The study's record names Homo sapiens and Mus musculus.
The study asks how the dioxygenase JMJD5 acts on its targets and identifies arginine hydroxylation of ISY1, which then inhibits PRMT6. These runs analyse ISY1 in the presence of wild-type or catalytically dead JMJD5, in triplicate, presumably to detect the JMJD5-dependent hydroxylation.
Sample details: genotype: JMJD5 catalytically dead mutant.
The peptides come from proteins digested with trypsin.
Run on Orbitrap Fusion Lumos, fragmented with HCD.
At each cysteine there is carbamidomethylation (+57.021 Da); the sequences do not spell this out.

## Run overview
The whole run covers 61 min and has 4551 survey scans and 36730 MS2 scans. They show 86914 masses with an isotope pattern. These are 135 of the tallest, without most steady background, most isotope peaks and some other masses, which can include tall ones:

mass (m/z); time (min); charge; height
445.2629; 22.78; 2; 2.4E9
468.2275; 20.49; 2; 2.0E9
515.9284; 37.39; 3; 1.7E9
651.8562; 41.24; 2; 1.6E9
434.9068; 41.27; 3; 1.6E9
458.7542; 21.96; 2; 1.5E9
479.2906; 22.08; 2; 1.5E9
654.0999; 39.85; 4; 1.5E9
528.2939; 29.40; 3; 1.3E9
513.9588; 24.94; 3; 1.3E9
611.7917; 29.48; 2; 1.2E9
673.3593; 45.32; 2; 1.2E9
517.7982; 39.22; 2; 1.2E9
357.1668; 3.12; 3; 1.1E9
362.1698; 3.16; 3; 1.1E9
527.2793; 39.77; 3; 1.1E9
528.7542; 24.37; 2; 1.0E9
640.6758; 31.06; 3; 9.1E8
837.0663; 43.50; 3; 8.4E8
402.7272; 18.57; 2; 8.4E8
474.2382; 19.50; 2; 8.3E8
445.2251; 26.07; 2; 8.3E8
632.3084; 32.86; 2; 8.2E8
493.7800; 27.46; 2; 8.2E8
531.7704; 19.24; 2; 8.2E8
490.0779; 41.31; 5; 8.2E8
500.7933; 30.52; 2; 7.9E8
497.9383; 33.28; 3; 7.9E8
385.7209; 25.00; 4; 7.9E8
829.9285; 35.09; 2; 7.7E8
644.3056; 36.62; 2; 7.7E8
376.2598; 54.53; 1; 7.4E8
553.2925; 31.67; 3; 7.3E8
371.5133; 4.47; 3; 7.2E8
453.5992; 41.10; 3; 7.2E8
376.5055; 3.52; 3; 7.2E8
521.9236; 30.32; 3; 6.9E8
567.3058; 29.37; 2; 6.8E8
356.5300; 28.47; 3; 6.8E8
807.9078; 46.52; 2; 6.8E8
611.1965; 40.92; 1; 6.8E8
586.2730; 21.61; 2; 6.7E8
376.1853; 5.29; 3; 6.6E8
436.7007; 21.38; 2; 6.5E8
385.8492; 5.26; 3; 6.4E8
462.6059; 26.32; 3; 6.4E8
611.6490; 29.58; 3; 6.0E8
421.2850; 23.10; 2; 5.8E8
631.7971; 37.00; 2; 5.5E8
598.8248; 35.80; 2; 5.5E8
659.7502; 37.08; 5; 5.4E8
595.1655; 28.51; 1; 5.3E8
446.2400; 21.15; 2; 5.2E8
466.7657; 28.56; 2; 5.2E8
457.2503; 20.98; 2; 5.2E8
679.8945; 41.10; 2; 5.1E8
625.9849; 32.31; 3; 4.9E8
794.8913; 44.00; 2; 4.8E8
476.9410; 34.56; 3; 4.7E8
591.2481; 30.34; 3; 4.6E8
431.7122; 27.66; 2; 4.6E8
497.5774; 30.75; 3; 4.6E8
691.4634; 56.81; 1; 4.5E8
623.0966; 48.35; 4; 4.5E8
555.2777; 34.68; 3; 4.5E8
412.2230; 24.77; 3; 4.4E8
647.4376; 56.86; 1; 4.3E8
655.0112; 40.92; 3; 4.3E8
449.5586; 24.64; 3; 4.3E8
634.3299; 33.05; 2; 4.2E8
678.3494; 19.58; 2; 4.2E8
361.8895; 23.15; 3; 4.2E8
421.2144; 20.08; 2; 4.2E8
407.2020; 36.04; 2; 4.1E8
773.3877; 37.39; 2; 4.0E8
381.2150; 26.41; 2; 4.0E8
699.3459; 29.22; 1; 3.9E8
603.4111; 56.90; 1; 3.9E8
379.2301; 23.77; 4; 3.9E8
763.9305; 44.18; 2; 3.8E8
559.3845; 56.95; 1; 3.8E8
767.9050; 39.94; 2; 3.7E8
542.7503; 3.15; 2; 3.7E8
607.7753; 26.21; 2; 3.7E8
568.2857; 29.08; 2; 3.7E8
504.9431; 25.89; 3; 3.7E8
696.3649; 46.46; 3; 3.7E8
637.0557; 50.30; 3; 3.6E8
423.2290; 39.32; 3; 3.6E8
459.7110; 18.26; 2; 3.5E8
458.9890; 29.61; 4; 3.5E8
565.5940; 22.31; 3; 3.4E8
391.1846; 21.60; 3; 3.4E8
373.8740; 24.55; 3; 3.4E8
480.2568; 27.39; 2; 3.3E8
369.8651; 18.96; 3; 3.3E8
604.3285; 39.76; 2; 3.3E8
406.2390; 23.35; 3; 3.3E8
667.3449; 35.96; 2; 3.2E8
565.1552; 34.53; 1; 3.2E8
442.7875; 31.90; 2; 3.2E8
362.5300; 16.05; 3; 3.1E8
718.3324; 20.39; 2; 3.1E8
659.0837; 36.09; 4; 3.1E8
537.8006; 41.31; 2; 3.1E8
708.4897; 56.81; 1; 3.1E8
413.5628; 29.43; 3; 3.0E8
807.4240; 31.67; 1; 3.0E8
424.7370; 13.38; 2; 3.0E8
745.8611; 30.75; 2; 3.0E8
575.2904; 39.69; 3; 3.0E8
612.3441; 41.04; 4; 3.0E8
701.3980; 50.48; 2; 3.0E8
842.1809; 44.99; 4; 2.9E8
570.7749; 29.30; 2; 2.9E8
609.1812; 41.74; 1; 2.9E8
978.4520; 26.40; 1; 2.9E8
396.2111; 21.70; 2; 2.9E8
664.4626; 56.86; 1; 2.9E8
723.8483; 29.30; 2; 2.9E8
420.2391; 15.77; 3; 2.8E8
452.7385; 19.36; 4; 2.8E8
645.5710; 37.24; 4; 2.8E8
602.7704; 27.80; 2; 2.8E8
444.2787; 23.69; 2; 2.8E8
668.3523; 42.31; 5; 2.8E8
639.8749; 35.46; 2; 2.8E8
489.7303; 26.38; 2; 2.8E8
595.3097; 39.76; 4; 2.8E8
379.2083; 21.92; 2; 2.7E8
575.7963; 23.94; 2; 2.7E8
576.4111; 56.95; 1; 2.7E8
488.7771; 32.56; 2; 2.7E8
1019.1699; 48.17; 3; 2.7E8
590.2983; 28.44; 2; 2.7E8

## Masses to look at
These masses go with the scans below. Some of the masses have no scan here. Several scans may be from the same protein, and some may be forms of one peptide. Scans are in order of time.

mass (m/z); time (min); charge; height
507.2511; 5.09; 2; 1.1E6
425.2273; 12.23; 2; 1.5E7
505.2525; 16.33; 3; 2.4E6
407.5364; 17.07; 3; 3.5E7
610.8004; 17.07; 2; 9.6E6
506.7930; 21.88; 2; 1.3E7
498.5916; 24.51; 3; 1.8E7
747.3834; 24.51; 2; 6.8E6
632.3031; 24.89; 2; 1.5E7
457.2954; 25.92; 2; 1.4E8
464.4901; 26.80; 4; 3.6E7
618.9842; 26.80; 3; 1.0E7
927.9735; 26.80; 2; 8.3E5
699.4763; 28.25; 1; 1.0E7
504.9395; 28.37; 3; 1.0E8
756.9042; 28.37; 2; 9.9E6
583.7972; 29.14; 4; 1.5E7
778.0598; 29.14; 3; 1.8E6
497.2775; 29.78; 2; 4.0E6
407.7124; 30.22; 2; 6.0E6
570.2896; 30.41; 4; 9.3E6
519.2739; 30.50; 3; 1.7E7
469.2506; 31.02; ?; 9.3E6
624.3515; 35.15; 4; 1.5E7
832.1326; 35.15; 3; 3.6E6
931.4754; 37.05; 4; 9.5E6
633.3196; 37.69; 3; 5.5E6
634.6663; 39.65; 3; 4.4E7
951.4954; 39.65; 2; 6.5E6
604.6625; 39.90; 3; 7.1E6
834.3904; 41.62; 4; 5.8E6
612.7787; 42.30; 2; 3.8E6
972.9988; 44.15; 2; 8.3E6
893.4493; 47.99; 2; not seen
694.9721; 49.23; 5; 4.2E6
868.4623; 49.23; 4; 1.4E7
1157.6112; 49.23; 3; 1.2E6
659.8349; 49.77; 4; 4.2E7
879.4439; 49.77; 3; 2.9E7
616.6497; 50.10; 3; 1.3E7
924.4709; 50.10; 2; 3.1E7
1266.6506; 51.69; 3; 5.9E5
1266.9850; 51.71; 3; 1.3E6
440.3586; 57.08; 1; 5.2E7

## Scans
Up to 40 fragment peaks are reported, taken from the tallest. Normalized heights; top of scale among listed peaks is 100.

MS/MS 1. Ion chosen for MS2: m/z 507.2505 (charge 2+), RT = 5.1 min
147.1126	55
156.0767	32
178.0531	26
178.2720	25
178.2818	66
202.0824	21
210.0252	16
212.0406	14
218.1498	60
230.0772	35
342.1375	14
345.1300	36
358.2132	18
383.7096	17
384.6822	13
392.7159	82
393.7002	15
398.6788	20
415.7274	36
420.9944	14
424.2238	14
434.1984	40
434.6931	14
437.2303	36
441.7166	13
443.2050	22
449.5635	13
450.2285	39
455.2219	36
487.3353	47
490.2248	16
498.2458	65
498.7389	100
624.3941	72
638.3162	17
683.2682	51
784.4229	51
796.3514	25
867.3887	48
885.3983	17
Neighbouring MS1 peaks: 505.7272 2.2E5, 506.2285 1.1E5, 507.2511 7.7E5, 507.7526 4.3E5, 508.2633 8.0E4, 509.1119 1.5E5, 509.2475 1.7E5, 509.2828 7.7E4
Fragment assignments:
* 147.11 = y1 +K
* 218.15 = y2 +A
* 487.34 = y4 +RI
* 624.39 = y5 +H
* 784.42 = y6 +C
* 392.72 = y6(2+)
* 450.23 = y7(2+) +D
* 230.08 = b2 +ND
* 683.27 = b5 +CHR
* 342.14 = b5(2+)
* 796.35 = b6 +I
* 398.68 = b6(2+)
* 867.39 = b7 +A
* 434.20 = b7(2+)
* 441.72 = y7-17(2+)
* 202.08 = a2
* 498.25 = precursor-18(2+)
* 498.74 = precursor-17(2+)
Candidate peptides:
* NDCHRIAK [0.99]
Source protein: mRNA-decapping enzyme 1A (DCP1A, Q9NPI6)

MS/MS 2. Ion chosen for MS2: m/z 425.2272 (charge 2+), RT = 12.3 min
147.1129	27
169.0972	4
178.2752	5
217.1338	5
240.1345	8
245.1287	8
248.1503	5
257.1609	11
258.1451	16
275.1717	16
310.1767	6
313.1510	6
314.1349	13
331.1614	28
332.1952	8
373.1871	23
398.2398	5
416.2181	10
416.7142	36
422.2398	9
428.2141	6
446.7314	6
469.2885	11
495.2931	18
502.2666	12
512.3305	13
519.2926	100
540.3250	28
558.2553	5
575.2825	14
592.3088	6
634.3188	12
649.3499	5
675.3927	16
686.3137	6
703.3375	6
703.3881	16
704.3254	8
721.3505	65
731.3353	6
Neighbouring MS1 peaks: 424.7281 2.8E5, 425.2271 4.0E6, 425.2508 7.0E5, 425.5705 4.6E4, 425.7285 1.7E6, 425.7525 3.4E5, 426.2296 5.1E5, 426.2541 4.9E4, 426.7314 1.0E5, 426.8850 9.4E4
Fragment assignments:
* 147.11 = y1 +K
* 275.17 = y2 +Q
* 422.24 = y3 +F
* 519.29 = y4 +P
* 634.32 = y5 +D
* 721.35 = y6 +S
* 331.16 = b3 +KSD
* 428.21 = b4 +P
* 575.28 = b5 +F
* 703.34 = b6 +Q
* 257.16 = y2-18
* 258.15 = y2-17
* 502.27 = y4-17
* 704.33 = y6-17
* 313.15 = b3-18
* 314.13 = b3-17
* 558.26 = b5-17
* 686.31 = b6-17
* 416.22 = precursor-18(2+)
* 416.71 = precursor-17(2+)
* 217.13 = internal PF-28
* 245.13 = internal PF
* 373.19 = internal PFQ
Candidate peptides:
* KSDPFQK [0.99]
Source protein: HAUS augmin-like complex subunit 6 (HAUS6, Q7Z4H7)

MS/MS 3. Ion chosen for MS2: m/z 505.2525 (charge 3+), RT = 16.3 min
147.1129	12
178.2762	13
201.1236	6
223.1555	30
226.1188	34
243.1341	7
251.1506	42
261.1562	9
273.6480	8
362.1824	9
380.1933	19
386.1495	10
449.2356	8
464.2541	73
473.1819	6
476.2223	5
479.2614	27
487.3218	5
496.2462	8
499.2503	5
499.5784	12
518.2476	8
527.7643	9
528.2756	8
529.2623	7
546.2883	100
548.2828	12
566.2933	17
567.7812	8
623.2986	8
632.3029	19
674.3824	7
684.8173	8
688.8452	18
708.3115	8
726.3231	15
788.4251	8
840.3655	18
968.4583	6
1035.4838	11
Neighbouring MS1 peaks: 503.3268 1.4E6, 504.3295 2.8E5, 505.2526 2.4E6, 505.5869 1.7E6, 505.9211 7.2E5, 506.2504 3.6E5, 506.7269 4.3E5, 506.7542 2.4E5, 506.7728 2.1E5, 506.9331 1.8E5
Fragment assignments:
* 147.11 = y1 +K
* 261.16 = y2 +N
* 449.24 = y4 +ST
* 546.29 = y5 +P
* 273.65 = y5(2+)
* 674.38 = y6 +K
* 788.43 = y7 +N
* 1035.48 = y9 +SC
* 518.25 = y9(2+)
* 567.78 = y10(2+) +V
* 632.30 = y11(2+) +E
* 688.85 = y12(2+) +L
* 251.15 = b2 +HL
* 380.19 = b3 +E
* 479.26 = b4 +V
* 566.29 = b5 +S
* 726.32 = b6 +C
* 840.37 = b7 +N
* 968.46 = b8 +K
* 528.28 = y5-18
* 529.26 = y5-17
* 623.30 = y11-18(2+)
* 362.18 = b3-18
* 548.28 = b5-18
* 708.31 = b6-18
* 476.22 = b8-17(2+)
* 223.16 = a2
* 499.25 = precursor-18(3+)
* 499.58 = precursor-17(3+)
* 243.13 = internal LE
Candidate peptides:
* HLEVSCNKPSTNK [0.99]
Source protein: HAUS augmin-like complex subunit 6 (HAUS6, Q7Z4H7)

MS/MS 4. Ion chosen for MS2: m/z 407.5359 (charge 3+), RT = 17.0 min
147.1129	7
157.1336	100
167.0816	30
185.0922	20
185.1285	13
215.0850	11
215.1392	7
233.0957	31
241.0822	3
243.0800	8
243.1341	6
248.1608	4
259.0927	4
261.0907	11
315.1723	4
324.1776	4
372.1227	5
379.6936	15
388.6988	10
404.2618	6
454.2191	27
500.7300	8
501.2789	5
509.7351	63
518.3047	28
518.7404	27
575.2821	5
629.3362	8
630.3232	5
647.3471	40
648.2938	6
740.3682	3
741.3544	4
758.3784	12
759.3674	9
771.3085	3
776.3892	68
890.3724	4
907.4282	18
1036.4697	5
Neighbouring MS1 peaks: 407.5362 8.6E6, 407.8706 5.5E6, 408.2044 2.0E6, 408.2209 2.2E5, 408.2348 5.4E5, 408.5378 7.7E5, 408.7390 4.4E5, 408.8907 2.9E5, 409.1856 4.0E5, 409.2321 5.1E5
Fragment assignments:
* 147.11 = y1 +K
* 248.16 = y2 +T
* 404.26 = y3 +R
* 518.30 = y4 +N
* 647.35 = y5 +E
* 324.18 = y5(2+)
* 776.39 = y6 +E
* 388.70 = y6(2+)
* 907.43 = y7 +M
* 454.22 = y7(2+)
* 1036.47 = y8 +E
* 518.74 = y8(2+)
* 575.28 = y9(2+) +I
* 185.13 = b2 +AI
* 501.28 = y4-17
* 629.34 = y5-18
* 630.32 = y5-17
* 315.17 = y5-18(2+)
* 758.38 = y6-18
* 759.37 = y6-17
* 379.69 = y6-18(2+)
* 509.74 = y8-18(2+)
* 157.13 = a2
* 215.14 = internal IE-28
* 233.10 = internal EM-28
* 241.08 = internal EE-18
* 243.08 = internal EM-18
* 243.13 = internal IE
* 259.09 = internal EE
* 261.09 = internal EM
Candidate peptides:
* AIEMEENRTK [0.99]
Source protein: HAUS augmin-like complex subunit 6 (HAUS6, Q7Z4H7)

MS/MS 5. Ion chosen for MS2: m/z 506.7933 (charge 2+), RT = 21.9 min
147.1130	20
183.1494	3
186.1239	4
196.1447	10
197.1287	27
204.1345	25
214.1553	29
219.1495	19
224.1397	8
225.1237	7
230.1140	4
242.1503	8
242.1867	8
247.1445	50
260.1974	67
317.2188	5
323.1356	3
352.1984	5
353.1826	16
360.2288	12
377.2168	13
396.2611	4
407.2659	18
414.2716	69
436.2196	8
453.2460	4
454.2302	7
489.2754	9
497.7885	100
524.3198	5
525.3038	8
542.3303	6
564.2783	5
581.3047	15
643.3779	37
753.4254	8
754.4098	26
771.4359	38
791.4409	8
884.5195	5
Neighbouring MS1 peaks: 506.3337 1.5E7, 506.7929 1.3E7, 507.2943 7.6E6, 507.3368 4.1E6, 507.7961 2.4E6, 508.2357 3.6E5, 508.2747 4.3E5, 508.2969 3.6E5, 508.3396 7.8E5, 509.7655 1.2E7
Fragment assignments:
* 147.11 = y1 +K
* 204.13 = y2 +G
* 317.22 = y3 +L
* 414.27 = y4 +P
* 542.33 = y5 +Q
* 643.38 = y6 +T
* 771.44 = y7 +Q
* 884.52 = y8 +I
* 242.15 = b2 +QI
* 186.12 = y2-18
* 396.26 = y4-18
* 525.30 = y5-17
* 753.43 = y7-18
* 754.41 = y7-17
* 377.22 = y7-18(2+)
* 224.14 = b2-18
* 225.12 = b2-17
* 352.20 = b3-18
* 353.18 = b3-17
* 453.25 = b4-18
* 454.23 = b4-17
* 581.30 = b5-18
* 791.44 = b7-18
* 214.16 = a2
* 497.79 = precursor-18(2+)
* 230.11 = internal QT
Candidate peptides:
* QIQTQPLGK [0.99]
Source protein: mRNA-decapping enzyme 1A (DCP1A, Q9NPI6)

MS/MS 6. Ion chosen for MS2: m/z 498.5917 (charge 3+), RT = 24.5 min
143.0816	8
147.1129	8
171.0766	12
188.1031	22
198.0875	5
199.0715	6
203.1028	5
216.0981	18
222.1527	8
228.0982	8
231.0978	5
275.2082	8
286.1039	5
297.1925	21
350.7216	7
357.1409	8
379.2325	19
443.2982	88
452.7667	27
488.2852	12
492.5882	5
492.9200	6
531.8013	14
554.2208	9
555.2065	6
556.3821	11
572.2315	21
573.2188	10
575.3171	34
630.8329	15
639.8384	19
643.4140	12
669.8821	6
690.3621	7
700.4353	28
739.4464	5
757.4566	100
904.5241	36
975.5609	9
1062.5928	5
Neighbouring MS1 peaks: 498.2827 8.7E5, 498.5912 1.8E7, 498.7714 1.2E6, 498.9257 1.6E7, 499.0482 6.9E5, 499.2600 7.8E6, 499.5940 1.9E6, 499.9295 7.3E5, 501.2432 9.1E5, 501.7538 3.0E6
Fragment assignments:
* 147.11 = y1 +K
* 275.21 = y2 +K
* 443.30 = y4 +PA
* 222.15 = y4(2+)
* 556.38 = y5 +L
* 643.41 = y6 +S
* 700.44 = y7 +G
* 350.72 = y7(2+)
* 757.46 = y8 +G
* 379.23 = y8(2+)
* 904.52 = y9 +F
* 452.77 = y9(2+)
* 975.56 = y10 +A
* 488.29 = y10(2+)
* 1062.59 = y11 +S
* 531.80 = y11(2+)
* 575.32 = y12(2+) +S
* 639.84 = y13(2+) +E
* 690.36 = y14(2+) +T
* 216.10 = b2 +NT
* 739.45 = y8-18
* 630.83 = y13-18(2+)
* 198.09 = b2-18
* 199.07 = b2-17
* 572.23 = b6-18
* 573.22 = b6-17
* 188.10 = a2
* 492.59 = precursor-18(3+)
* 492.92 = precursor-17(3+)
* 203.10 = internal TE-28
* 231.10 = internal TE
* 297.19 = internal PAK
Candidate peptides:
* NTESSAFGGSLPAKK [0.99]
Source protein: HAUS augmin-like complex subunit 6 (HAUS6, Q7Z4H7)

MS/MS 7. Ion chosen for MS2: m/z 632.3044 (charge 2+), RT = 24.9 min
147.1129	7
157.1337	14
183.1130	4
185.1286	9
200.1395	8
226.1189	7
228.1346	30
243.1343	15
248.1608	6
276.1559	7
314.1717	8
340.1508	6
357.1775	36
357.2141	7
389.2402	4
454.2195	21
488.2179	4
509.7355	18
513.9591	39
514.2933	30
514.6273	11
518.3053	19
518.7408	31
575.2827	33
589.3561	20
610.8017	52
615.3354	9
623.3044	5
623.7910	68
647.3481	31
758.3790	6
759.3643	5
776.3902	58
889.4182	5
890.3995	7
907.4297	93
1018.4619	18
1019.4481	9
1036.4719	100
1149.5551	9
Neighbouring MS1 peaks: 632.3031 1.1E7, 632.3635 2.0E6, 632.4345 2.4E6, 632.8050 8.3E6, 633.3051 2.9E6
Compared with scan 4, this peptide measures about 43.01 Da heavier. The peaks in common include that scan's y4, y5, y6, y7, y7(2+), y8, y8(2+) and y9(2+). Shifted by that mass: that scan's b2 to 228.13.
Fragment assignments:
* 147.11 = y1 +K
* 248.16 = y2 +T
* 518.31 = y4 +NR
* 647.35 = y5 +E
* 776.39 = y6 +E
* 907.43 = y7 +M
* 454.22 = y7(2+)
* 1036.47 = y8 +E
* 518.74 = y8(2+)
* 1149.56 = y9 +I
* 575.28 = y9(2+)
* 228.13 = b2 +[+43.0058]-AI
* 357.18 = b3 +E
* 488.22 = b4 +M
* 758.38 = y6-18
* 759.36 = y6-17
* 889.42 = y7-18
* 890.40 = y7-17
* 1018.46 = y8-18
* 1019.45 = y8-17
* 509.74 = y8-18(2+)
* 200.14 = a2
* 623.30 = precursor-18(2+)
* 623.79 = precursor-17(2+)
* 243.13 = internal IE
Candidate peptides:
* [+43.0058]-AIEMEENRTK [0.90]
Source protein: HAUS augmin-like complex subunit 6 (HAUS6, Q7Z4H7)

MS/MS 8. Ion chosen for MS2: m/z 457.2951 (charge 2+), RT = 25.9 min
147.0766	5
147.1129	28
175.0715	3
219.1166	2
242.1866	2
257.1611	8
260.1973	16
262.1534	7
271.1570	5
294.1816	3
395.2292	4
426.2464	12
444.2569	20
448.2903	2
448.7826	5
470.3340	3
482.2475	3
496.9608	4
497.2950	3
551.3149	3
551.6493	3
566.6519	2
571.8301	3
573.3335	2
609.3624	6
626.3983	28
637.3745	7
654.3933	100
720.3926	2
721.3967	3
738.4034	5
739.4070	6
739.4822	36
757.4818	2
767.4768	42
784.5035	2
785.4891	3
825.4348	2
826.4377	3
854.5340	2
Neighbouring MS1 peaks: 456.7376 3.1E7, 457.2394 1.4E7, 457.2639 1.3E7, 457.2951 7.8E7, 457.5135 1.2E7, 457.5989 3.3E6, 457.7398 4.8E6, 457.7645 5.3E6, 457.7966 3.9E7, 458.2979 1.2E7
Fragment assignments:
* 147.11 = y1 +K
* 260.20 = y2 +I
* 470.33 = y4 +PL
* 757.48 = y7 +SLS
* 444.26 = b4
* 271.16 = b5(2+) +P
* 654.39 = b6 +L
* 767.48 = b7 +I
* 242.19 = y2-18
* 426.25 = b4-18
* 262.15 = b5-18(2+)
* 626.40 = a6
* 739.48 = a7
* 448.29 = precursor-18(2+)
* 448.78 = precursor-17(2+)
Candidate peptides:
* RSLSPLIK [0.99]
Source protein: HAUS augmin-like complex subunit 6 (HAUS6, Q7Z4H7)
Another precursor seems to contribute: SSETLTFK (2+), giving b2 175.07, y2 294.18, y3 395.23, y5 609.36, y6 738.40, y7 825.43

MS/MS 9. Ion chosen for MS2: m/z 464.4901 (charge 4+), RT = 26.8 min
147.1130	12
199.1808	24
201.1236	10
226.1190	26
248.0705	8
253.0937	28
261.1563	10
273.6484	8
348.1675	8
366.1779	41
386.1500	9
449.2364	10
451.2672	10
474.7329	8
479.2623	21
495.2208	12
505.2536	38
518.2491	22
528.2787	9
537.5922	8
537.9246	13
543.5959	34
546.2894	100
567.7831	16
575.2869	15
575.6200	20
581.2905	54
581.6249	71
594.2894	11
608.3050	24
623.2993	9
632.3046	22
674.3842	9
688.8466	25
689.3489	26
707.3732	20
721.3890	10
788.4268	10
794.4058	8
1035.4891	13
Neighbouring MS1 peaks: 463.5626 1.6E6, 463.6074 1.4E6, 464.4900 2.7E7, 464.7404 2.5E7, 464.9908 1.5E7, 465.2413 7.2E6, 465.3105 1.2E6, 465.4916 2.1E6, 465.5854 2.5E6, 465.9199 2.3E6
Compared with scan 3, this peptide measures about 341.20 Da heavier. The peaks in common include that scan's y5(2+), y6, y7, y9, y9(2+), y10(2+), y11(2+) and y12(2+). Shifted by that mass: scan 3's b3 to 721.39 (b6 here).
Fragment assignments:
* 147.11 = y1 +K
* 261.16 = y2 +N
* 449.24 = y4 +ST
* 546.29 = y5 +P
* 273.65 = y5(2+)
* 674.38 = y6 +K
* 788.43 = y7 +N
* 474.73 = y8(2+) +C
* 1035.49 = y9 +S
* 518.25 = y9(2+)
* 567.78 = y10(2+) +V
* 632.30 = y11(2+) +E
* 688.85 = y12(2+) +L
* 505.25 = y13(3+) +H
* 543.60 = y14(3+) +D
* 581.29 = y15(3+) +L
* 479.26 = b4
* 721.39 = b6 +LE
* 528.28 = y5-18
* 623.30 = y11-18(2+)
* 199.18 = a2
* 451.27 = a4
* 248.07 = internal SC
* 253.09 = internal DH
* 366.18 = internal LDH
* 495.22 = internal DHLE
* 581.62 = y15(3+) isotope
* 689.35 = y12(2+) isotope
Candidate peptides:
* ILDHLEVSCNKPSTNK [0.99]
Source protein: HAUS augmin-like complex subunit 6 (HAUS6, Q7Z4H7)

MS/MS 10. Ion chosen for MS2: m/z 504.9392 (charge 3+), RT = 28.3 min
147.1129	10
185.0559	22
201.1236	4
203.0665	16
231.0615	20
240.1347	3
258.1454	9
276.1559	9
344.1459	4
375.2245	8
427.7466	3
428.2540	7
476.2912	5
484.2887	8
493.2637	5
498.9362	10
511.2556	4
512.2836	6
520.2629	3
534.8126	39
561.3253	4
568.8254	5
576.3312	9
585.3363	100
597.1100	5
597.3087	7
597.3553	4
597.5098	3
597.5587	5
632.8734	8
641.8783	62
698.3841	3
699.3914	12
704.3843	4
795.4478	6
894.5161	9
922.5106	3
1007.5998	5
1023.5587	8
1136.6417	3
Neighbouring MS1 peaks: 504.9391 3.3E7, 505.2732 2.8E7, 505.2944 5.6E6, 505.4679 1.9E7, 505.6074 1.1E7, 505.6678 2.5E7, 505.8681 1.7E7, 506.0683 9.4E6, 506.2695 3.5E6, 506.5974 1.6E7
Fragment assignments:
* 147.11 = y1 +K
* 276.16 = y2 +E
* 375.22 = y3 +V
* 561.33 = y5 +SV
* 698.38 = y6 +H
* 427.75 = y7(2+) +R
* 484.29 = y8(2+) +I
* 534.81 = y9(2+) +T
* 585.34 = y10(2+) +T
* 641.88 = y11(2+) +L
* 428.25 = y11(3+)
* 699.39 = y12(2+) +D
* 231.06 = b2 +DD
* 344.15 = b3 +L
* 520.26 = b9(2+)
* 258.15 = y2-18
* 576.33 = y10-18(2+)
* 632.87 = y11-18(2+)
* 511.26 = b9-18(2+)
* 203.07 = a2
* 498.94 = precursor-18(3+)
Candidate peptides:
* DDLTTIRHSVVEK [0.99]
Source protein: HAUS augmin-like complex subunit 6 (HAUS6, Q7Z4H7)

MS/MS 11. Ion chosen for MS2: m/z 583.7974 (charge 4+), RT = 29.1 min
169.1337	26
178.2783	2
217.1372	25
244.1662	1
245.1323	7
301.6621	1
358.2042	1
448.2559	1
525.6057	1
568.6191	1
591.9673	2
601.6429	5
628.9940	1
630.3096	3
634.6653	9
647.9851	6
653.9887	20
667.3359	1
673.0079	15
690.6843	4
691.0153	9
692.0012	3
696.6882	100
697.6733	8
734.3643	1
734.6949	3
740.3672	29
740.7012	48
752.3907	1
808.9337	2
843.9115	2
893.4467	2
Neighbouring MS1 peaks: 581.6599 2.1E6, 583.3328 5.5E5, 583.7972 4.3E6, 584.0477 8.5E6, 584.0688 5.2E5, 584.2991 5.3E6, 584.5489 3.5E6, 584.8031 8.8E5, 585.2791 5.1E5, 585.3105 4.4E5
Fragment assignments:
* 525.61 = y13(3+)
* 568.62 = y14(3+) +E
* 601.64 = y15(3+) +V
* 634.67 = y16(3+) +V
* 673.01 = y17(3+) +D
* 696.69 = y18(3+) +A
* 740.37 = y19(3+) +M
* 245.13 = b2 +LM
* 691.02 = b18(3+)
* 843.91 = y14-17(2+)
* 893.45 = y15-17(2+)
* 217.14 = a2
* 740.70 = y19(3+) isotope
Candidate peptides:
* LMADVVEEETRRSQQAARDK [0.90]
Source protein: mRNA-decapping enzyme 1A (DCP1A, Q9NPI6)

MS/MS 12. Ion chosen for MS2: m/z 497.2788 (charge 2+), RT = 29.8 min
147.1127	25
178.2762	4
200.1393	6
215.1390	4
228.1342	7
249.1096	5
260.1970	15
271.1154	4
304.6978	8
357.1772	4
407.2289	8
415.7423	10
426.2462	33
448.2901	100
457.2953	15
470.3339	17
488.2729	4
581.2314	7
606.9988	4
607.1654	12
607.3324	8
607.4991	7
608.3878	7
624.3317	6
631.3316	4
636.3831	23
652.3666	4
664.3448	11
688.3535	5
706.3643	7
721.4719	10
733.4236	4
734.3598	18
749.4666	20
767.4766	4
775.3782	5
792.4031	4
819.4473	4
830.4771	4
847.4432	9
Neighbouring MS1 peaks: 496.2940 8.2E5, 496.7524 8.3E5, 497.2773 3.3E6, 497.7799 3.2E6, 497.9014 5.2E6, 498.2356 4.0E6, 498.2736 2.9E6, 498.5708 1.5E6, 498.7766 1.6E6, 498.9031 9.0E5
Fragment assignments:
* 147.11 = y1 +K
* 260.20 = y2 +I
* 470.33 = y4 +PL
* 734.36 = b6
* 847.44 = b7 +I
* 426.25 = b4-98
* 636.38 = b6-98
* 749.47 = b7-98
* 706.36 = a6
* 819.45 = a7
* 448.29 = precursor-98(2+)
* 488.27 = precursor-18(2+)
Candidate peptides:
* RSLS[+79.9663]PLIK [0.50]
* RS[+79.9663]LSPLIK [0.05]
* something else [0.45]
The peaks do not settle the modification site.
Source protein: HAUS augmin-like complex subunit 6 (HAUS6, Q7Z4H7), if the peptide is right

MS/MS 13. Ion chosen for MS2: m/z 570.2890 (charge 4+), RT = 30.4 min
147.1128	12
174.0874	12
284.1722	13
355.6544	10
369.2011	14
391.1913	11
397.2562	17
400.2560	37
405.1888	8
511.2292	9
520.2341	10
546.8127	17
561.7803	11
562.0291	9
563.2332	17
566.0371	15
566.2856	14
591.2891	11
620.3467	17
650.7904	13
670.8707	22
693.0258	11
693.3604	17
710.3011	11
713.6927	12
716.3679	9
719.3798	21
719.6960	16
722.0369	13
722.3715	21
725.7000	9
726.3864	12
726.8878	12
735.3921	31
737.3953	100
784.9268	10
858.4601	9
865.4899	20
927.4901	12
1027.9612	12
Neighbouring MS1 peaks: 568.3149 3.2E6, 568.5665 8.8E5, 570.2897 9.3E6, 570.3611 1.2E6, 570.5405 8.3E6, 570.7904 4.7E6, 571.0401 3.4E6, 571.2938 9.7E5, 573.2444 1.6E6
Fragment assignments:
* 147.11 = y1 +K
* 284.17 = y2 +H
* 397.26 = y3 +L
* 737.40 = y6 +PQD
* 369.20 = y6(2+)
* 865.49 = y7 +K
* 546.81 = y9(2+) +NI
* 620.35 = y10(2+) +F
* 670.87 = y11(2+) +T
* 735.39 = y12(2+) +E
* 784.93 = y13(2+) +V
* 858.46 = y14(2+) +F
* 693.03 = y17(3+) +SHH
* 722.04 = y18(3+) +S
* 563.23 = b5
* 710.30 = b6 +F
* 355.65 = b6(2+)
* 405.19 = b7(2+) +V
* 520.23 = b9(2+) +ET
* 650.79 = b11(2+) +FN
* 719.38 = y6-18
* 726.39 = y12-18(2+)
* 511.23 = b9-18(2+)
* 174.09 = a2
* 566.04 = precursor-17(4+)
* 591.29 = internal PQDLH
* 566.29 = precursor-17(4+) isotope
* 693.36 = y17(3+) isotope
* 722.37 = y18(3+) isotope
* 726.89 = y12-18(2+) isotope
Candidate peptides:
* NSSHHFVETFNIKPQDLHK [0.99]
Source protein: HAUS augmin-like complex subunit 6 (HAUS6, Q7Z4H7)

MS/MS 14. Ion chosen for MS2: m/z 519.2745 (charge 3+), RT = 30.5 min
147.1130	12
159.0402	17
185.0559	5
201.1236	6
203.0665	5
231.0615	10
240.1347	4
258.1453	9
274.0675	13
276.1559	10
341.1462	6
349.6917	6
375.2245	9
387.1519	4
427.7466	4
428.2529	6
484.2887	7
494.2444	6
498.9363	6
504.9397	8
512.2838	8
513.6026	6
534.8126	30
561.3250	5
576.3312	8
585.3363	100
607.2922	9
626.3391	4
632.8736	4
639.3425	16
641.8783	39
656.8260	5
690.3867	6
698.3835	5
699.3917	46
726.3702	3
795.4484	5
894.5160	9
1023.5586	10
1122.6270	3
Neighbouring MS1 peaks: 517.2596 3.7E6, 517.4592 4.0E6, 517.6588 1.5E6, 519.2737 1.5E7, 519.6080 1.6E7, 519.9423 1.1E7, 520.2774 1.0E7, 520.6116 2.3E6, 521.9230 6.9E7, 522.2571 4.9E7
Compared with scan 10, this peptide measures about 43.01 Da heavier. Shared peaks include that scan's y6, y7(2+), y8(2+), y9(2+), y10(2+), y11(2+), y11(3+) and y12(2+). Shifted by that mass: scan 10's b2 to 274.07, b3 to 387.15.
Fragment assignments:
* 147.11 = y1 +K
* 276.16 = y2 +E
* 375.22 = y3 +V
* 561.33 = y5 +SV
* 698.38 = y6 +H
* 349.69 = y6(2+)
* 427.75 = y7(2+) +R
* 484.29 = y8(2+) +I
* 534.81 = y9(2+) +T
* 585.34 = y10(2+) +T
* 641.88 = y11(2+) +L
* 428.25 = y11(3+)
* 699.39 = y12(2+) +D
* 159.04 = b1 +[+43.0058]-D
* 274.07 = b2 +D
* 387.15 = b3 +L
* 258.15 = y2-18
* 576.33 = y10-18(2+)
* 632.87 = y11-18(2+)
* 690.39 = y12-18(2+)
* 513.60 = precursor-17(3+)
Candidate peptides:
* [+43.0058]-DDLTTIRHSVVEK [0.90]
Source protein: HAUS augmin-like complex subunit 6 (HAUS6, Q7Z4H7)

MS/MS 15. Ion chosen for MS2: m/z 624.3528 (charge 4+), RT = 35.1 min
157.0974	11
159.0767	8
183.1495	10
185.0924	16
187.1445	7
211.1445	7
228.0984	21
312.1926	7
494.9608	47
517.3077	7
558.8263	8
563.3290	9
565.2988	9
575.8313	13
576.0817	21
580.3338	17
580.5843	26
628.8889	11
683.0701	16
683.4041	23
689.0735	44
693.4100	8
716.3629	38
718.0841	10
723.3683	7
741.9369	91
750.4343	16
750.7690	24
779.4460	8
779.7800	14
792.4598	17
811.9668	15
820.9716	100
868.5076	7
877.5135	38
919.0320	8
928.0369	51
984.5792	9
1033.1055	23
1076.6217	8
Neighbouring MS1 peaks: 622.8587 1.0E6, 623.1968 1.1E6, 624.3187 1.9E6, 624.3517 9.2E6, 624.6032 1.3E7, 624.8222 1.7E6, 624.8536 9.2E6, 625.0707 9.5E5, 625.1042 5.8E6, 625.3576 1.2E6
Fragment assignments:
* 628.89 = y11(2+)
* 693.41 = y12(2+) +E
* 741.94 = y13(2+) +P
* 494.96 = y13(3+)
* 792.46 = y14(2+) +T
* 820.97 = y15(2+) +G
* 877.51 = y16(2+) +I
* 928.04 = y17(2+) +T
* 984.58 = y18(2+) +L
* 1033.11 = y19(2+) +P
* 689.07 = y19(3+)
* 1076.62 = y20(2+) +S
* 718.08 = y20(3+)
* 750.43 = y21(3+) +P
* 779.45 = y22(3+) +S
* 159.08 = b2 +AS
* 811.97 = y15-18(2+)
* 868.51 = y16-18(2+)
* 919.03 = y17-18(2+)
* 228.10 = b3-18
* 723.37 = b8-18
* 157.10 = internal SP-28
* 183.15 = internal PL-28
* 185.09 = internal SP
* 211.14 = internal PL
* 312.19 = internal PLT
* 750.77 = y21(3+) isotope
* 779.78 = y22(3+) isotope
Candidate peptides:
* ASSPSPLTIGTPESQRKPSIILSK [0.99]
Source protein: mRNA-decapping enzyme 1A (DCP1A, Q9NPI6)

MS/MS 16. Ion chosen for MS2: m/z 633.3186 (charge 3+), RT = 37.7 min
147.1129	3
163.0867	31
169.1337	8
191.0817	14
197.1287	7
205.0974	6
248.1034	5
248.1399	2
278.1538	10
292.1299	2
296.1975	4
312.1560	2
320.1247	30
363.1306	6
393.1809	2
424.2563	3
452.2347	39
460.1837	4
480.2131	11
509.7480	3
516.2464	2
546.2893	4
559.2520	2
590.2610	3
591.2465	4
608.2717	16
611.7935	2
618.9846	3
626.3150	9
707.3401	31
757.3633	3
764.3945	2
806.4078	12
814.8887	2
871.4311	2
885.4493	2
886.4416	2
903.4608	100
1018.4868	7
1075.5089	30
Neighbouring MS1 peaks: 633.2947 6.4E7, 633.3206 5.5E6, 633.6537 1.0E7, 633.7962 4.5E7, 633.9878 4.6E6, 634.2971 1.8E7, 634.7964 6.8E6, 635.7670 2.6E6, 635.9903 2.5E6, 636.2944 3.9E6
Fragment assignments:
* 147.11 = y1 +K
* 546.29 = y5
* 814.89 = y14(2+)
* 871.43 = y15(2+) +L
* 764.39 = b6
Candidate peptides:
* [+43.0058]-ILDHLEVSCNKPSTNK [0.35]
* something else [0.65]
Source protein: HAUS augmin-like complex subunit 6 (HAUS6, Q7Z4H7), if the peptide is right

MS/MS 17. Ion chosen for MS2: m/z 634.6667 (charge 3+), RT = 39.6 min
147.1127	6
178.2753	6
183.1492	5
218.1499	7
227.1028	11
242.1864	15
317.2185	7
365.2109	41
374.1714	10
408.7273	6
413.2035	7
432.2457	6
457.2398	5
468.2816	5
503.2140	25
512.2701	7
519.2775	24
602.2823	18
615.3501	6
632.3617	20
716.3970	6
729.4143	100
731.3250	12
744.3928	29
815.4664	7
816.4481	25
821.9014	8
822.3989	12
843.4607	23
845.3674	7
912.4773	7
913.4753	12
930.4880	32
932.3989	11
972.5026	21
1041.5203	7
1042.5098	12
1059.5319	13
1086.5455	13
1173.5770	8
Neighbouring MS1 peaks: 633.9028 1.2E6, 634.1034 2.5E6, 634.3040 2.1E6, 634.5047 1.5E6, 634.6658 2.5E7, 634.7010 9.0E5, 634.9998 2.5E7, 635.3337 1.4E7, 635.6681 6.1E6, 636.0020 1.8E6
Fragment assignments:
* 147.11 = y1 +K
* 218.15 = y2 +A
* 317.22 = y3 +V
* 432.25 = y4 +D
* 519.28 = y5 +S
* 632.36 = y6 +L
* 729.41 = y7 +P
* 365.21 = y7(2+)
* 816.45 = y8 +S
* 408.73 = y8(2+)
* 930.49 = y9 +N
* 1059.53 = y10 +E
* 242.19 = b2 +KI
* 468.28 = b4 +PE
* 615.35 = b5 +F
* 744.39 = b6 +E
* 843.46 = b7 +V
* 972.50 = b8 +E
* 1086.55 = b9 +N
* 1173.58 = b10 +S
* 912.48 = y9-18
* 457.24 = y9-17(2+)
* 1041.52 = y10-18
* 1042.51 = y10-17
* 821.90 = y15-18(2+)
* 822.40 = y15-17(2+)
* 716.40 = a6
* 815.47 = a7
* 227.10 = internal PE
* 374.17 = internal PEF
* 413.20 = internal PLSD
* 503.21 = internal PEFE
* 512.27 = internal PLSDV
* 602.28 = internal PEFEV
* 731.33 = internal PEFEVE
Candidate peptides:
* KIPEFEVENSPLSDVAK [0.99]
Source protein: HAUS augmin-like complex subunit 6 (HAUS6, Q7Z4H7)

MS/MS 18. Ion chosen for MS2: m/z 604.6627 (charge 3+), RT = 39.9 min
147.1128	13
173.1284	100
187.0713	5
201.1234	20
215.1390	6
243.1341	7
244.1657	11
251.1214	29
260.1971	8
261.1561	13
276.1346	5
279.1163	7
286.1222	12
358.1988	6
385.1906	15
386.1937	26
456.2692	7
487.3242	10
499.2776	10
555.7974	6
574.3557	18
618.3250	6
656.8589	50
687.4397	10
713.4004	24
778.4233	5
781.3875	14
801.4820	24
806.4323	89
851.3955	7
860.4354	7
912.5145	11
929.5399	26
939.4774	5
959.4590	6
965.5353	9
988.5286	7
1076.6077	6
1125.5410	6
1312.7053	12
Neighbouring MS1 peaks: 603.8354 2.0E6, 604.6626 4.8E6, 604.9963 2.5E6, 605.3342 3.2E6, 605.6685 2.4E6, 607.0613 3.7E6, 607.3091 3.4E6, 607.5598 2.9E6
Fragment assignments:
* 147.11 = y1 +K
* 261.16 = y2 +N
* 487.32 = y4 +IL
* 244.17 = y4(2+)
* 860.44 = y7 +EED
* 988.53 = y8 +K
* 1312.71 = y11 +PNL
* 656.86 = y11(2+)
* 713.40 = y12(2+) +L
* 806.43 = y14(2+) +GE
* 201.12 = b2 +SL
* 173.13 = a2
* 187.07 = internal GE
* 215.14 = internal EL-28
* 243.13 = internal EL
Candidate peptides:
* SLGELPNLKEEDILNK [0.99]
Source protein: HAUS augmin-like complex subunit 6 (HAUS6, Q7Z4H7)

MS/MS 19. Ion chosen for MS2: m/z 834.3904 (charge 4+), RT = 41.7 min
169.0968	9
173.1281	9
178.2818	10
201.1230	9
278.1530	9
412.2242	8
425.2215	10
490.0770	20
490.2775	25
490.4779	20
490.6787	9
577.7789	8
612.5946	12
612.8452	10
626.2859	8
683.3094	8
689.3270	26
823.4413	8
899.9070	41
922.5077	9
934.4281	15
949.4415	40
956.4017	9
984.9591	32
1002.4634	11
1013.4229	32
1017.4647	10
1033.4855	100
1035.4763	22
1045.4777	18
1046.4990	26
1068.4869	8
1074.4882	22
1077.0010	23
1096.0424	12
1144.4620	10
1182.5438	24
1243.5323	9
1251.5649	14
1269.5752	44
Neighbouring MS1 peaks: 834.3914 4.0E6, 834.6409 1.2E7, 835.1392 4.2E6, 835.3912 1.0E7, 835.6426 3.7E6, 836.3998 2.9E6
Fragment assignments:
* 278.15 = y2 +MK
* 425.22 = y3 +F
* 683.31 = y5 +EE
* 956.40 = y8 +GSE
* 1013.42 = y9 +G
* 1144.46 = y10 +M
* 1243.53 = y11 +V
* 899.91 = y16(2+)
* 949.44 = y17(2+) +V
* 984.96 = y18(2+) +A
* 1033.49 = y19(2+) +P
* 689.33 = y19(3+)
* 1077.00 = y20(2+) +S
* 1002.46 = y27(3+)
* 1045.48 = y28(3+) +E
* 1074.49 = y29(3+) +S
* 201.12 = b2 +LS
* 934.43 = b8
* 1035.48 = b9 +T
* 1182.54 = b10 +F
* 1269.58 = b11 +S
* 1046.50 = b19(2+)
* 1096.04 = b20(2+) +V
* 1068.49 = y20-17(2+)
* 1017.46 = b9-18
* 1251.56 = b11-18
* 626.29 = b11-18(2+)
* 173.13 = a2
* 169.10 = internal PA
Candidate peptides:
* LSETSRMETFSPAVGNRIDVMGGSEEEFMK [0.99]
Source protein: HAUS augmin-like complex subunit 6 (HAUS6, Q7Z4H7)

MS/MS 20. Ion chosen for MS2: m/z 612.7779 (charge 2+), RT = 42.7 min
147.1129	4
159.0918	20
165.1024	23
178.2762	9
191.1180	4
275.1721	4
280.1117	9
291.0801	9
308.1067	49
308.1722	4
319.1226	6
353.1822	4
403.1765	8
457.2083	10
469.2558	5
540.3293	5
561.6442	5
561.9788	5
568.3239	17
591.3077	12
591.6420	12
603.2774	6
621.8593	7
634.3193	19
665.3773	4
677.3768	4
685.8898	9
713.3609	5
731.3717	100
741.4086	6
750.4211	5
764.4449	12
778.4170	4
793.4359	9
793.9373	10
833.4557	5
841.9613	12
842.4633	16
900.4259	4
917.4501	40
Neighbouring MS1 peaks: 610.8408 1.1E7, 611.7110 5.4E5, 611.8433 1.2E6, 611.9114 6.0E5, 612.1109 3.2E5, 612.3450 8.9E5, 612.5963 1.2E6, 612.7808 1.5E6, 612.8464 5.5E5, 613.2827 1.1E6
Fragment assignments:
* 147.11 = y1 +K
* 275.17 = y2 +Q
* 634.32 = y5 +PFD
* 731.37 = y6 +P
* 917.45 = y7 +W
* 308.11 = b2 +FC
* 713.36 = y6-18
* 900.43 = y7-17
* 280.11 = a2
* 457.21 = internal PPFD
* 159.09 = imm(W)
Candidate peptides:
* FCWPPFDQK [0.99]
Source protein: HAUS augmin-like complex subunit 6 (HAUS6, Q7Z4H7)

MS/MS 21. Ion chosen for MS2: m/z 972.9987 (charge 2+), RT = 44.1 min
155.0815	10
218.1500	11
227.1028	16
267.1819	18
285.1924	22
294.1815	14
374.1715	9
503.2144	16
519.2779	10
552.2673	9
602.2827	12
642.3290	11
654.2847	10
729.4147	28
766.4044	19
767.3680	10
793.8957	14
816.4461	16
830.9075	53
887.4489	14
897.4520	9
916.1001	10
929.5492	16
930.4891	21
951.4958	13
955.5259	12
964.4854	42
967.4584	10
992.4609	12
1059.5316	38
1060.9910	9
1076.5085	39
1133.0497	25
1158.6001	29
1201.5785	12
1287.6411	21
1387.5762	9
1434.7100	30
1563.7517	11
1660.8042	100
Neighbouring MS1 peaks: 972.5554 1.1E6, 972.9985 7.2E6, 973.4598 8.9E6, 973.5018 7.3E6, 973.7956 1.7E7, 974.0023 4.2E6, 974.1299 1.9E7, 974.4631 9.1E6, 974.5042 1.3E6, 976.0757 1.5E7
Against scan 17, the neutral mass is about 43.00 Da heavier. Shared peaks include that scan's y2, y5, y7, y8, y9 and y10. Shifted by that mass: that scan's b2 to 285.19.
Fragment assignments:
* 218.15 = y2 +AK
* 519.28 = y5 +SDV
* 729.41 = y7 +PL
* 816.45 = y8 +S
* 930.49 = y9 +N
* 1059.53 = y10 +E
* 1158.60 = y11 +V
* 1287.64 = y12 +E
* 1434.71 = y13 +F
* 1563.75 = y14 +E
* 1660.80 = y15 +P
* 830.91 = y15(2+)
* 887.45 = y16(2+) +I
* 285.19 = b2 +[+43.0058]-KI
* 267.18 = b2-18
* 964.49 = precursor-17(2+)
* 227.10 = internal PE
* 374.17 = internal PEF
* 503.21 = internal PEFE
* 602.28 = internal PEFEV
Candidate peptides:
* [+43.0058]-KIPEFEVENSPLSDVAK [0.85]
* something else [0.15]
Source protein: HAUS augmin-like complex subunit 6 (HAUS6, Q7Z4H7)

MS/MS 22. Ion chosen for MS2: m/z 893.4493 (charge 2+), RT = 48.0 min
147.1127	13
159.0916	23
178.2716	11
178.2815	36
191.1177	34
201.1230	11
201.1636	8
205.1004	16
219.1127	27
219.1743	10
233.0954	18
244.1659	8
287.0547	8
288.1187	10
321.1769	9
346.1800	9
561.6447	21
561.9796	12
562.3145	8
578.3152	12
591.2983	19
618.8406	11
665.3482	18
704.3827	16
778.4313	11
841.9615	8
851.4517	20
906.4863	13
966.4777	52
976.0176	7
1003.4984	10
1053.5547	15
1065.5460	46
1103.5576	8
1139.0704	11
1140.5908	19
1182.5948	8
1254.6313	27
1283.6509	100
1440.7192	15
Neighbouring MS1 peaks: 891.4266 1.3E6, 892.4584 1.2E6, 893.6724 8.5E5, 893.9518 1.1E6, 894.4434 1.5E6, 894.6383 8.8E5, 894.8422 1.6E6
Fragment assignments:
* 147.11 = y1 +K
* 321.18 = y3 +SS
* 578.32 = y6 +SGI
* 665.35 = y7 +S
* 778.43 = y8 +I
* 906.49 = y9 +Q
* 1053.55 = y10 +F
* 1140.59 = y11 +S
* 1254.63 = y12 +N
* 1440.72 = y13 +W
* 233.10 = b2 +TM
* 346.18 = b3 +L
* 205.10 = a2
* 159.09 = imm(W)
Candidate peptides:
* TMLWNSFQISSGISSK [0.99]
Source protein: HAUS augmin-like complex subunit 6 (HAUS6, Q7Z4H7)

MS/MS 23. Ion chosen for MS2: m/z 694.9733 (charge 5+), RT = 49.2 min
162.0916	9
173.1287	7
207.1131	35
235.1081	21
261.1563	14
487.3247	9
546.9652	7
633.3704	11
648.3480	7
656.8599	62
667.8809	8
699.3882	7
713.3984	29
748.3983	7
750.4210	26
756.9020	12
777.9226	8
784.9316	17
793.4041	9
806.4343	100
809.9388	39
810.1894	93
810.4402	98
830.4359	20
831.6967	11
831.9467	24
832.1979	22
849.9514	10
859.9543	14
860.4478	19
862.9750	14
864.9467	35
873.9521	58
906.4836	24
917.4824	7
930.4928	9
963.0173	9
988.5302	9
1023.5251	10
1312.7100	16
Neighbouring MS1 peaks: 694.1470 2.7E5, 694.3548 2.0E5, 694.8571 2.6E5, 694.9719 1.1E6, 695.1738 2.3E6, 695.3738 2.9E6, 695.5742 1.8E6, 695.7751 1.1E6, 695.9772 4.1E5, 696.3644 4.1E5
Relative to scan 18, the neutral mass is about 1658.86 Da heavier. Shared peaks include scan 18's y2, y4, y8, y11, y11(2+), y12(2+) and y14(2+).
Fragment assignments:
* 261.16 = y2 +NK
* 487.32 = y4 +IL
* 988.53 = y8
* 1312.71 = y11 +PNL
* 656.86 = y11(2+)
* 713.40 = y12(2+) +L
* 777.92 = y13(2+) +E
* 806.43 = y14(2+) +G
* 862.98 = y15(2+) +L
* 906.48 = y16(2+) +S
* 235.11 = b2 +FS
* 750.42 = b13(2+)
* 830.44 = b14(2+) +C
* 873.95 = b15(2+) +S
* 930.49 = b16(2+) +L
* 1023.53 = b18(2+) +GE
* 648.35 = y11-17(2+)
* 864.95 = b15-18(2+)
* 207.11 = a2
Candidate peptides:
* FSPVEQRLRTTIACSLGELPNLKEEDILNK [0.90]
Source protein: HAUS augmin-like complex subunit 6 (HAUS6, Q7Z4H7)

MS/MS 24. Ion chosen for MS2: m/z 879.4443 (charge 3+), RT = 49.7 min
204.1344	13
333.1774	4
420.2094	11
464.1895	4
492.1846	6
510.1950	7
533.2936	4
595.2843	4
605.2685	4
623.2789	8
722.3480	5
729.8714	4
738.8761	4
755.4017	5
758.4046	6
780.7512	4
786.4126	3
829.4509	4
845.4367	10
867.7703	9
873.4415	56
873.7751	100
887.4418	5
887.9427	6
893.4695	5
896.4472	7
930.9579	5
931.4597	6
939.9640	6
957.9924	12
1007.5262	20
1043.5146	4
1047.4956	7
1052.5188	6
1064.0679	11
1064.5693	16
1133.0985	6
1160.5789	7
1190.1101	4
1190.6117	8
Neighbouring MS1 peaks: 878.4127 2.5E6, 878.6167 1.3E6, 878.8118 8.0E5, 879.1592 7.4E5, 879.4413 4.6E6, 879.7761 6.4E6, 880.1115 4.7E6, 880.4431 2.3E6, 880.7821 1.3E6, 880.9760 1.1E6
Fragment assignments:
* 204.13 = y2 +GK
* 333.18 = y3 +E
* 420.21 = y4 +S
* 533.29 = y5 +L
* 758.40 = y7 +PQ
* 845.44 = y8 +S
* 1047.50 = y10 +SD
* 1160.58 = y11 +L
* 893.47 = y17(2+)
* 957.99 = y18(2+) +E
* 1007.53 = y19(2+) +V
* 1064.07 = y20(2+) +L
* 755.40 = y21(3+) +H
* 1190.11 = y22(2+) +D
* 510.20 = b4
* 623.28 = b5 +L
* 722.35 = b6 +V
* 738.88 = b13(2+)
* 896.45 = b16(2+) +LSD
* 939.96 = b17(2+) +S
* 1052.52 = b19(2+) +PQ
* 492.18 = b4-18
* 605.27 = b5-18
* 729.87 = b13-18(2+)
* 786.41 = b14-18(2+)
* 887.44 = b16-18(2+)
* 887.94 = b16-17(2+)
* 930.96 = b17-18(2+)
* 1043.51 = b19-18(2+)
* 595.28 = a5
* 873.44 = precursor-18(3+)
* 873.78 = precursor-17(3+)
* 931.46 = b17-18(2+) isotope
* 1064.57 = y20(2+) isotope
* 1190.61 = y22(2+) isotope
Candidate peptides:
* EQDHLVEEVARAVLSDSPQLSEGK [0.99]
Source protein: HAUS augmin-like complex subunit 6 (HAUS6, Q7Z4H7)

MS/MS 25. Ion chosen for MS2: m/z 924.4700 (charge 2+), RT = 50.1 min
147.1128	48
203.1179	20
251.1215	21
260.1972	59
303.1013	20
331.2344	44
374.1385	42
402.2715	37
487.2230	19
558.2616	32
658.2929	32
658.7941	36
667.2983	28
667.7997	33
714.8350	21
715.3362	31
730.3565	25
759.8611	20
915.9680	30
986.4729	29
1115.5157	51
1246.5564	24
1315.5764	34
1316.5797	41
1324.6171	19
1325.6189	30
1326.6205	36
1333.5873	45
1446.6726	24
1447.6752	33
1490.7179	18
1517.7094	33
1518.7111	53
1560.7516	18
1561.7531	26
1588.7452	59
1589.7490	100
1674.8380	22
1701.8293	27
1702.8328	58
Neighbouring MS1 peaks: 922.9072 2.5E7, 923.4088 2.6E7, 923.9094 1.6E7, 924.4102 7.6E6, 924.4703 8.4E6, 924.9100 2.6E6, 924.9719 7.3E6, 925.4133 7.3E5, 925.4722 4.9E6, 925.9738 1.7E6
Fragment assignments:
* 147.11 = y1 +K
* 260.20 = y2 +L
* 331.23 = y3 +A
* 402.27 = y4 +A
* 303.10 = b2 +[+42.0106]-ME
* 374.14 = b3 +A
* 487.22 = b4 +L
* 730.36 = b6 +SR
* 986.47 = b9 +AGQ
* 1115.52 = b10 +E
* 558.26 = b10(2+)
* 1246.56 = b11 +M
* 1333.59 = b12 +S
* 667.30 = b12(2+)
* 1446.67 = b13 +L
* 1517.71 = b14 +A
* 1588.75 = b15 +A
* 1701.83 = b16 +L
* 1315.58 = b12-18
* 658.29 = b12-18(2+)
* 714.84 = b13-18(2+)
* 1560.75 = a15
* 658.79 = b12-18(2+) isotope
* 667.80 = b12(2+) isotope
* 715.34 = b13-18(2+) isotope
* 1316.58 = b12-18 isotope
* 1447.68 = b13 isotope
* 1518.71 = b14 isotope
* 1561.75 = a15 isotope
* 1589.75 = b15 isotope
Candidate peptides:
* [+42.0106]-MEALSRAGQEMSLAALK [0.99]
Source protein: mRNA-decapping enzyme 1A (DCP1A, Q9NPI6)

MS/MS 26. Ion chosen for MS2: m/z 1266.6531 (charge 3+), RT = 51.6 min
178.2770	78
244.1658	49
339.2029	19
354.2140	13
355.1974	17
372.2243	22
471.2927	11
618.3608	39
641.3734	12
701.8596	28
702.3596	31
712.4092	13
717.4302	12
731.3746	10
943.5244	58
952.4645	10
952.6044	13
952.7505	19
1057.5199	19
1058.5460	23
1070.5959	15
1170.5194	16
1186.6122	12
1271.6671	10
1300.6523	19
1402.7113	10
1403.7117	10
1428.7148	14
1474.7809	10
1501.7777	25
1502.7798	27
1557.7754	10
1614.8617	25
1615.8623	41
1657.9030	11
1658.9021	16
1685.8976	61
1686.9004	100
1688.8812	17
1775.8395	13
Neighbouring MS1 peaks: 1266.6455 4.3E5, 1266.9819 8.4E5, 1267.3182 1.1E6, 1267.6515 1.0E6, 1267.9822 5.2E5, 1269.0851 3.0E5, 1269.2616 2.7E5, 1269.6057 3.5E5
Fragment assignments:
* 244.17 = y2 +PK
* 372.22 = y3 +Q
* 471.29 = y4 +V
* 618.36 = y5 +F
* 717.43 = y6 +V
* 943.52 = y8 +PE
* 1058.55 = y9 +D
* 1186.61 = y10 +Q
* 1300.65 = y11 +N
* 1428.71 = y12 +Q
* 641.37 = b7
* 712.41 = b8 +A
* 1070.60 = b12
* 1271.67 = b14 +SN
* 1402.71 = b15 +M
* 701.86 = b15(2+)
* 1501.78 = b16 +V
* 1614.86 = b17 +L
* 1685.90 = b18 +A
* 354.21 = y3-18
* 355.20 = y3-17
* 1657.90 = a18
* 339.20 = internal PLQ
* 702.36 = b15(2+) isotope
* 1403.71 = b15 isotope
* 1502.78 = b16 isotope
* 1615.86 = b17 isotope
* 1658.90 = a18 isotope
* 1686.90 = b18 isotope
Candidate peptides:
* TAAARVAASASLSNMVLAPLQSMQQNQDPEVFVQPK [0.99]
Source protein: mRNA-decapping enzyme 1A (DCP1A, Q9NPI6)

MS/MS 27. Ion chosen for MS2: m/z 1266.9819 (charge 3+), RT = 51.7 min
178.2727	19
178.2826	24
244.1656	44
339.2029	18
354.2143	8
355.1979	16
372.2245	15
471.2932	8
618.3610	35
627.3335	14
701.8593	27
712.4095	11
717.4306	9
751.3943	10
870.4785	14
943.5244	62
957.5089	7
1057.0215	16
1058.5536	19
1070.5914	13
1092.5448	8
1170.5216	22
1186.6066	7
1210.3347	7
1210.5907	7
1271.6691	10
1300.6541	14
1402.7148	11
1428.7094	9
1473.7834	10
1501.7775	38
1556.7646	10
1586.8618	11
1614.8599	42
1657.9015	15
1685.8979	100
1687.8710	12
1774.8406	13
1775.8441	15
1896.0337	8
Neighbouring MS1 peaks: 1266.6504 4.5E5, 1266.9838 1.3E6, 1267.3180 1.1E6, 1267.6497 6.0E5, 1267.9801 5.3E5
Fragment assignments:
* 244.17 = y2 +PK
* 372.22 = y3 +Q
* 471.29 = y4 +V
* 618.36 = y5 +F
* 717.43 = y6 +V
* 943.52 = y8 +PE
* 1058.55 = y9 +D
* 1186.61 = y10 +Q
* 1300.65 = y11 +N
* 1428.71 = y12 +Q
* 1556.76 = y13 +Q
* 1774.84 = y15 +SM
* 1057.02 = y18(2+) +PLQ
* 1092.54 = y19(2+) +A
* 712.41 = b8
* 870.48 = b10 +SA
* 957.51 = b11 +S
* 1070.59 = b12 +L
* 1271.67 = b14 +SN
* 1402.71 = b15 +M
* 701.86 = b15(2+)
* 1501.78 = b16 +V
* 751.39 = b16(2+)
* 1614.86 = b17 +L
* 1685.90 = b18 +A
* 1896.03 = b20 +PL
* 354.21 = y3-18
* 355.20 = y3-17
* 627.33 = b14-18(2+)
* 1473.78 = a16
* 1586.86 = a17
* 1657.90 = a18
* 339.20 = internal PLQ
* 1775.84 = y15 isotope
Candidate peptides:
* TAAARVAASASLSNMVLAPLQSMQQNQDPEVFVQPK with an M+1 precursor [0.99]
Source protein: mRNA-decapping enzyme 1A (DCP1A, Q9NPI6)

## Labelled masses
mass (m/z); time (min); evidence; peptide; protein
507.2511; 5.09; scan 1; NDCHRIAK; DCP1A
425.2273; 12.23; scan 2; KSDPFQK; HAUS6
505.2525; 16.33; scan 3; HLEVSCNKPSTNK; HAUS6
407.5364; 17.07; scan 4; AIEMEENRTK; HAUS6
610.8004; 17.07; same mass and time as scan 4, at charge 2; AIEMEENRTK; HAUS6
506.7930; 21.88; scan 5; QIQTQPLGK; DCP1A
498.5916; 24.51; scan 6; NTESSAFGGSLPAKK; HAUS6
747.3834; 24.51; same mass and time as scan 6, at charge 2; NTESSAFGGSLPAKK; HAUS6
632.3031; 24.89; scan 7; [+43.0058]-AIEMEENRTK; HAUS6
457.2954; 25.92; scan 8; RSLSPLIK; HAUS6
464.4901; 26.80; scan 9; ILDHLEVSCNKPSTNK; HAUS6
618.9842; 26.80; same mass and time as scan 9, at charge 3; ILDHLEVSCNKPSTNK; HAUS6
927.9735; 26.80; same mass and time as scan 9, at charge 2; ILDHLEVSCNKPSTNK; HAUS6
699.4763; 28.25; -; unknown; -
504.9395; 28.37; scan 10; DDLTTIRHSVVEK; HAUS6
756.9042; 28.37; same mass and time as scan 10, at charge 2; DDLTTIRHSVVEK; HAUS6
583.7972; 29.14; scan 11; LMADVVEEETRRSQQAARDK; DCP1A
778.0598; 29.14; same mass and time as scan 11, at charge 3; LMADVVEEETRRSQQAARDK; DCP1A
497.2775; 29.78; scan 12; RSLS[+79.9663]PLIK (only a guess); HAUS6, if the peptide is right
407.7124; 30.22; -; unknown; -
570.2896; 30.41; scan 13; NSSHHFVETFNIKPQDLHK; HAUS6
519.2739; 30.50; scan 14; [+43.0058]-DDLTTIRHSVVEK; HAUS6
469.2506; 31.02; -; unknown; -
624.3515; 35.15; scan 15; ASSPSPLTIGTPESQRKPSIILSK; DCP1A
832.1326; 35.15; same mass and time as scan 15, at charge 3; ASSPSPLTIGTPESQRKPSIILSK; DCP1A
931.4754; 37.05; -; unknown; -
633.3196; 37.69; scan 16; [+43.0058]-ILDHLEVSCNKPSTNK (only a guess); HAUS6, if the peptide is right
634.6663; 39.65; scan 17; KIPEFEVENSPLSDVAK; HAUS6
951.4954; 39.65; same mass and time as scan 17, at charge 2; KIPEFEVENSPLSDVAK; HAUS6
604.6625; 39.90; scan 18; SLGELPNLKEEDILNK; HAUS6
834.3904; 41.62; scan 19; LSETSRMETFSPAVGNRIDVMGGSEEEFMK; HAUS6
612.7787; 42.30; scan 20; FCWPPFDQK; HAUS6
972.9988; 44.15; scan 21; [+43.0058]-KIPEFEVENSPLSDVAK; HAUS6
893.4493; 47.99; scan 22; TMLWNSFQISSGISSK; HAUS6
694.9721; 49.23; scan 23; FSPVEQRLRTTIACSLGELPNLKEEDILNK; HAUS6
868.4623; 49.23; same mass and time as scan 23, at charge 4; FSPVEQRLRTTIACSLGELPNLKEEDILNK; HAUS6
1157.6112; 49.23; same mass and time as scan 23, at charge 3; FSPVEQRLRTTIACSLGELPNLKEEDILNK; HAUS6
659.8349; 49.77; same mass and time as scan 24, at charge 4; EQDHLVEEVARAVLSDSPQLSEGK; HAUS6
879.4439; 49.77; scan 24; EQDHLVEEVARAVLSDSPQLSEGK; HAUS6
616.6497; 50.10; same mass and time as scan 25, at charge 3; [+42.0106]-MEALSRAGQEMSLAALK; DCP1A
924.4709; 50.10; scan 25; [+42.0106]-MEALSRAGQEMSLAALK; DCP1A
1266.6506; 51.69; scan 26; TAAARVAASASLSNMVLAPLQSMQQNQDPEVFVQPK; DCP1A
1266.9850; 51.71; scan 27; TAAARVAASASLSNMVLAPLQSMQQNQDPEVFVQPK with an M+1 precursor; DCP1A
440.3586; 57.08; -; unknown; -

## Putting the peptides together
- Scans 1, 5, 11, 15, 25, 26 and 27: 6 peptides of mRNA-decapping enzyme 1A (DCP1A, Q9NPI6). These scans cover residues 1-17, 113-140, 406-414, 441-476 and 521-544 of its 582 residues.
- Scans 2, 3, 4, 6, 7, 8, 9, 10, 13, 14, 17, 18, 19, 20, 21, 22, 23 and 24: 15 peptides of HAUS augmin-like complex subunit 6 (HAUS6, Q7Z4H7). These scans cover residues 76-84, 146-164, 360-372, 498-559, 599-608, 705-766 and 905-942 of its 955 residues. Scans 12 and 16 may belong here too.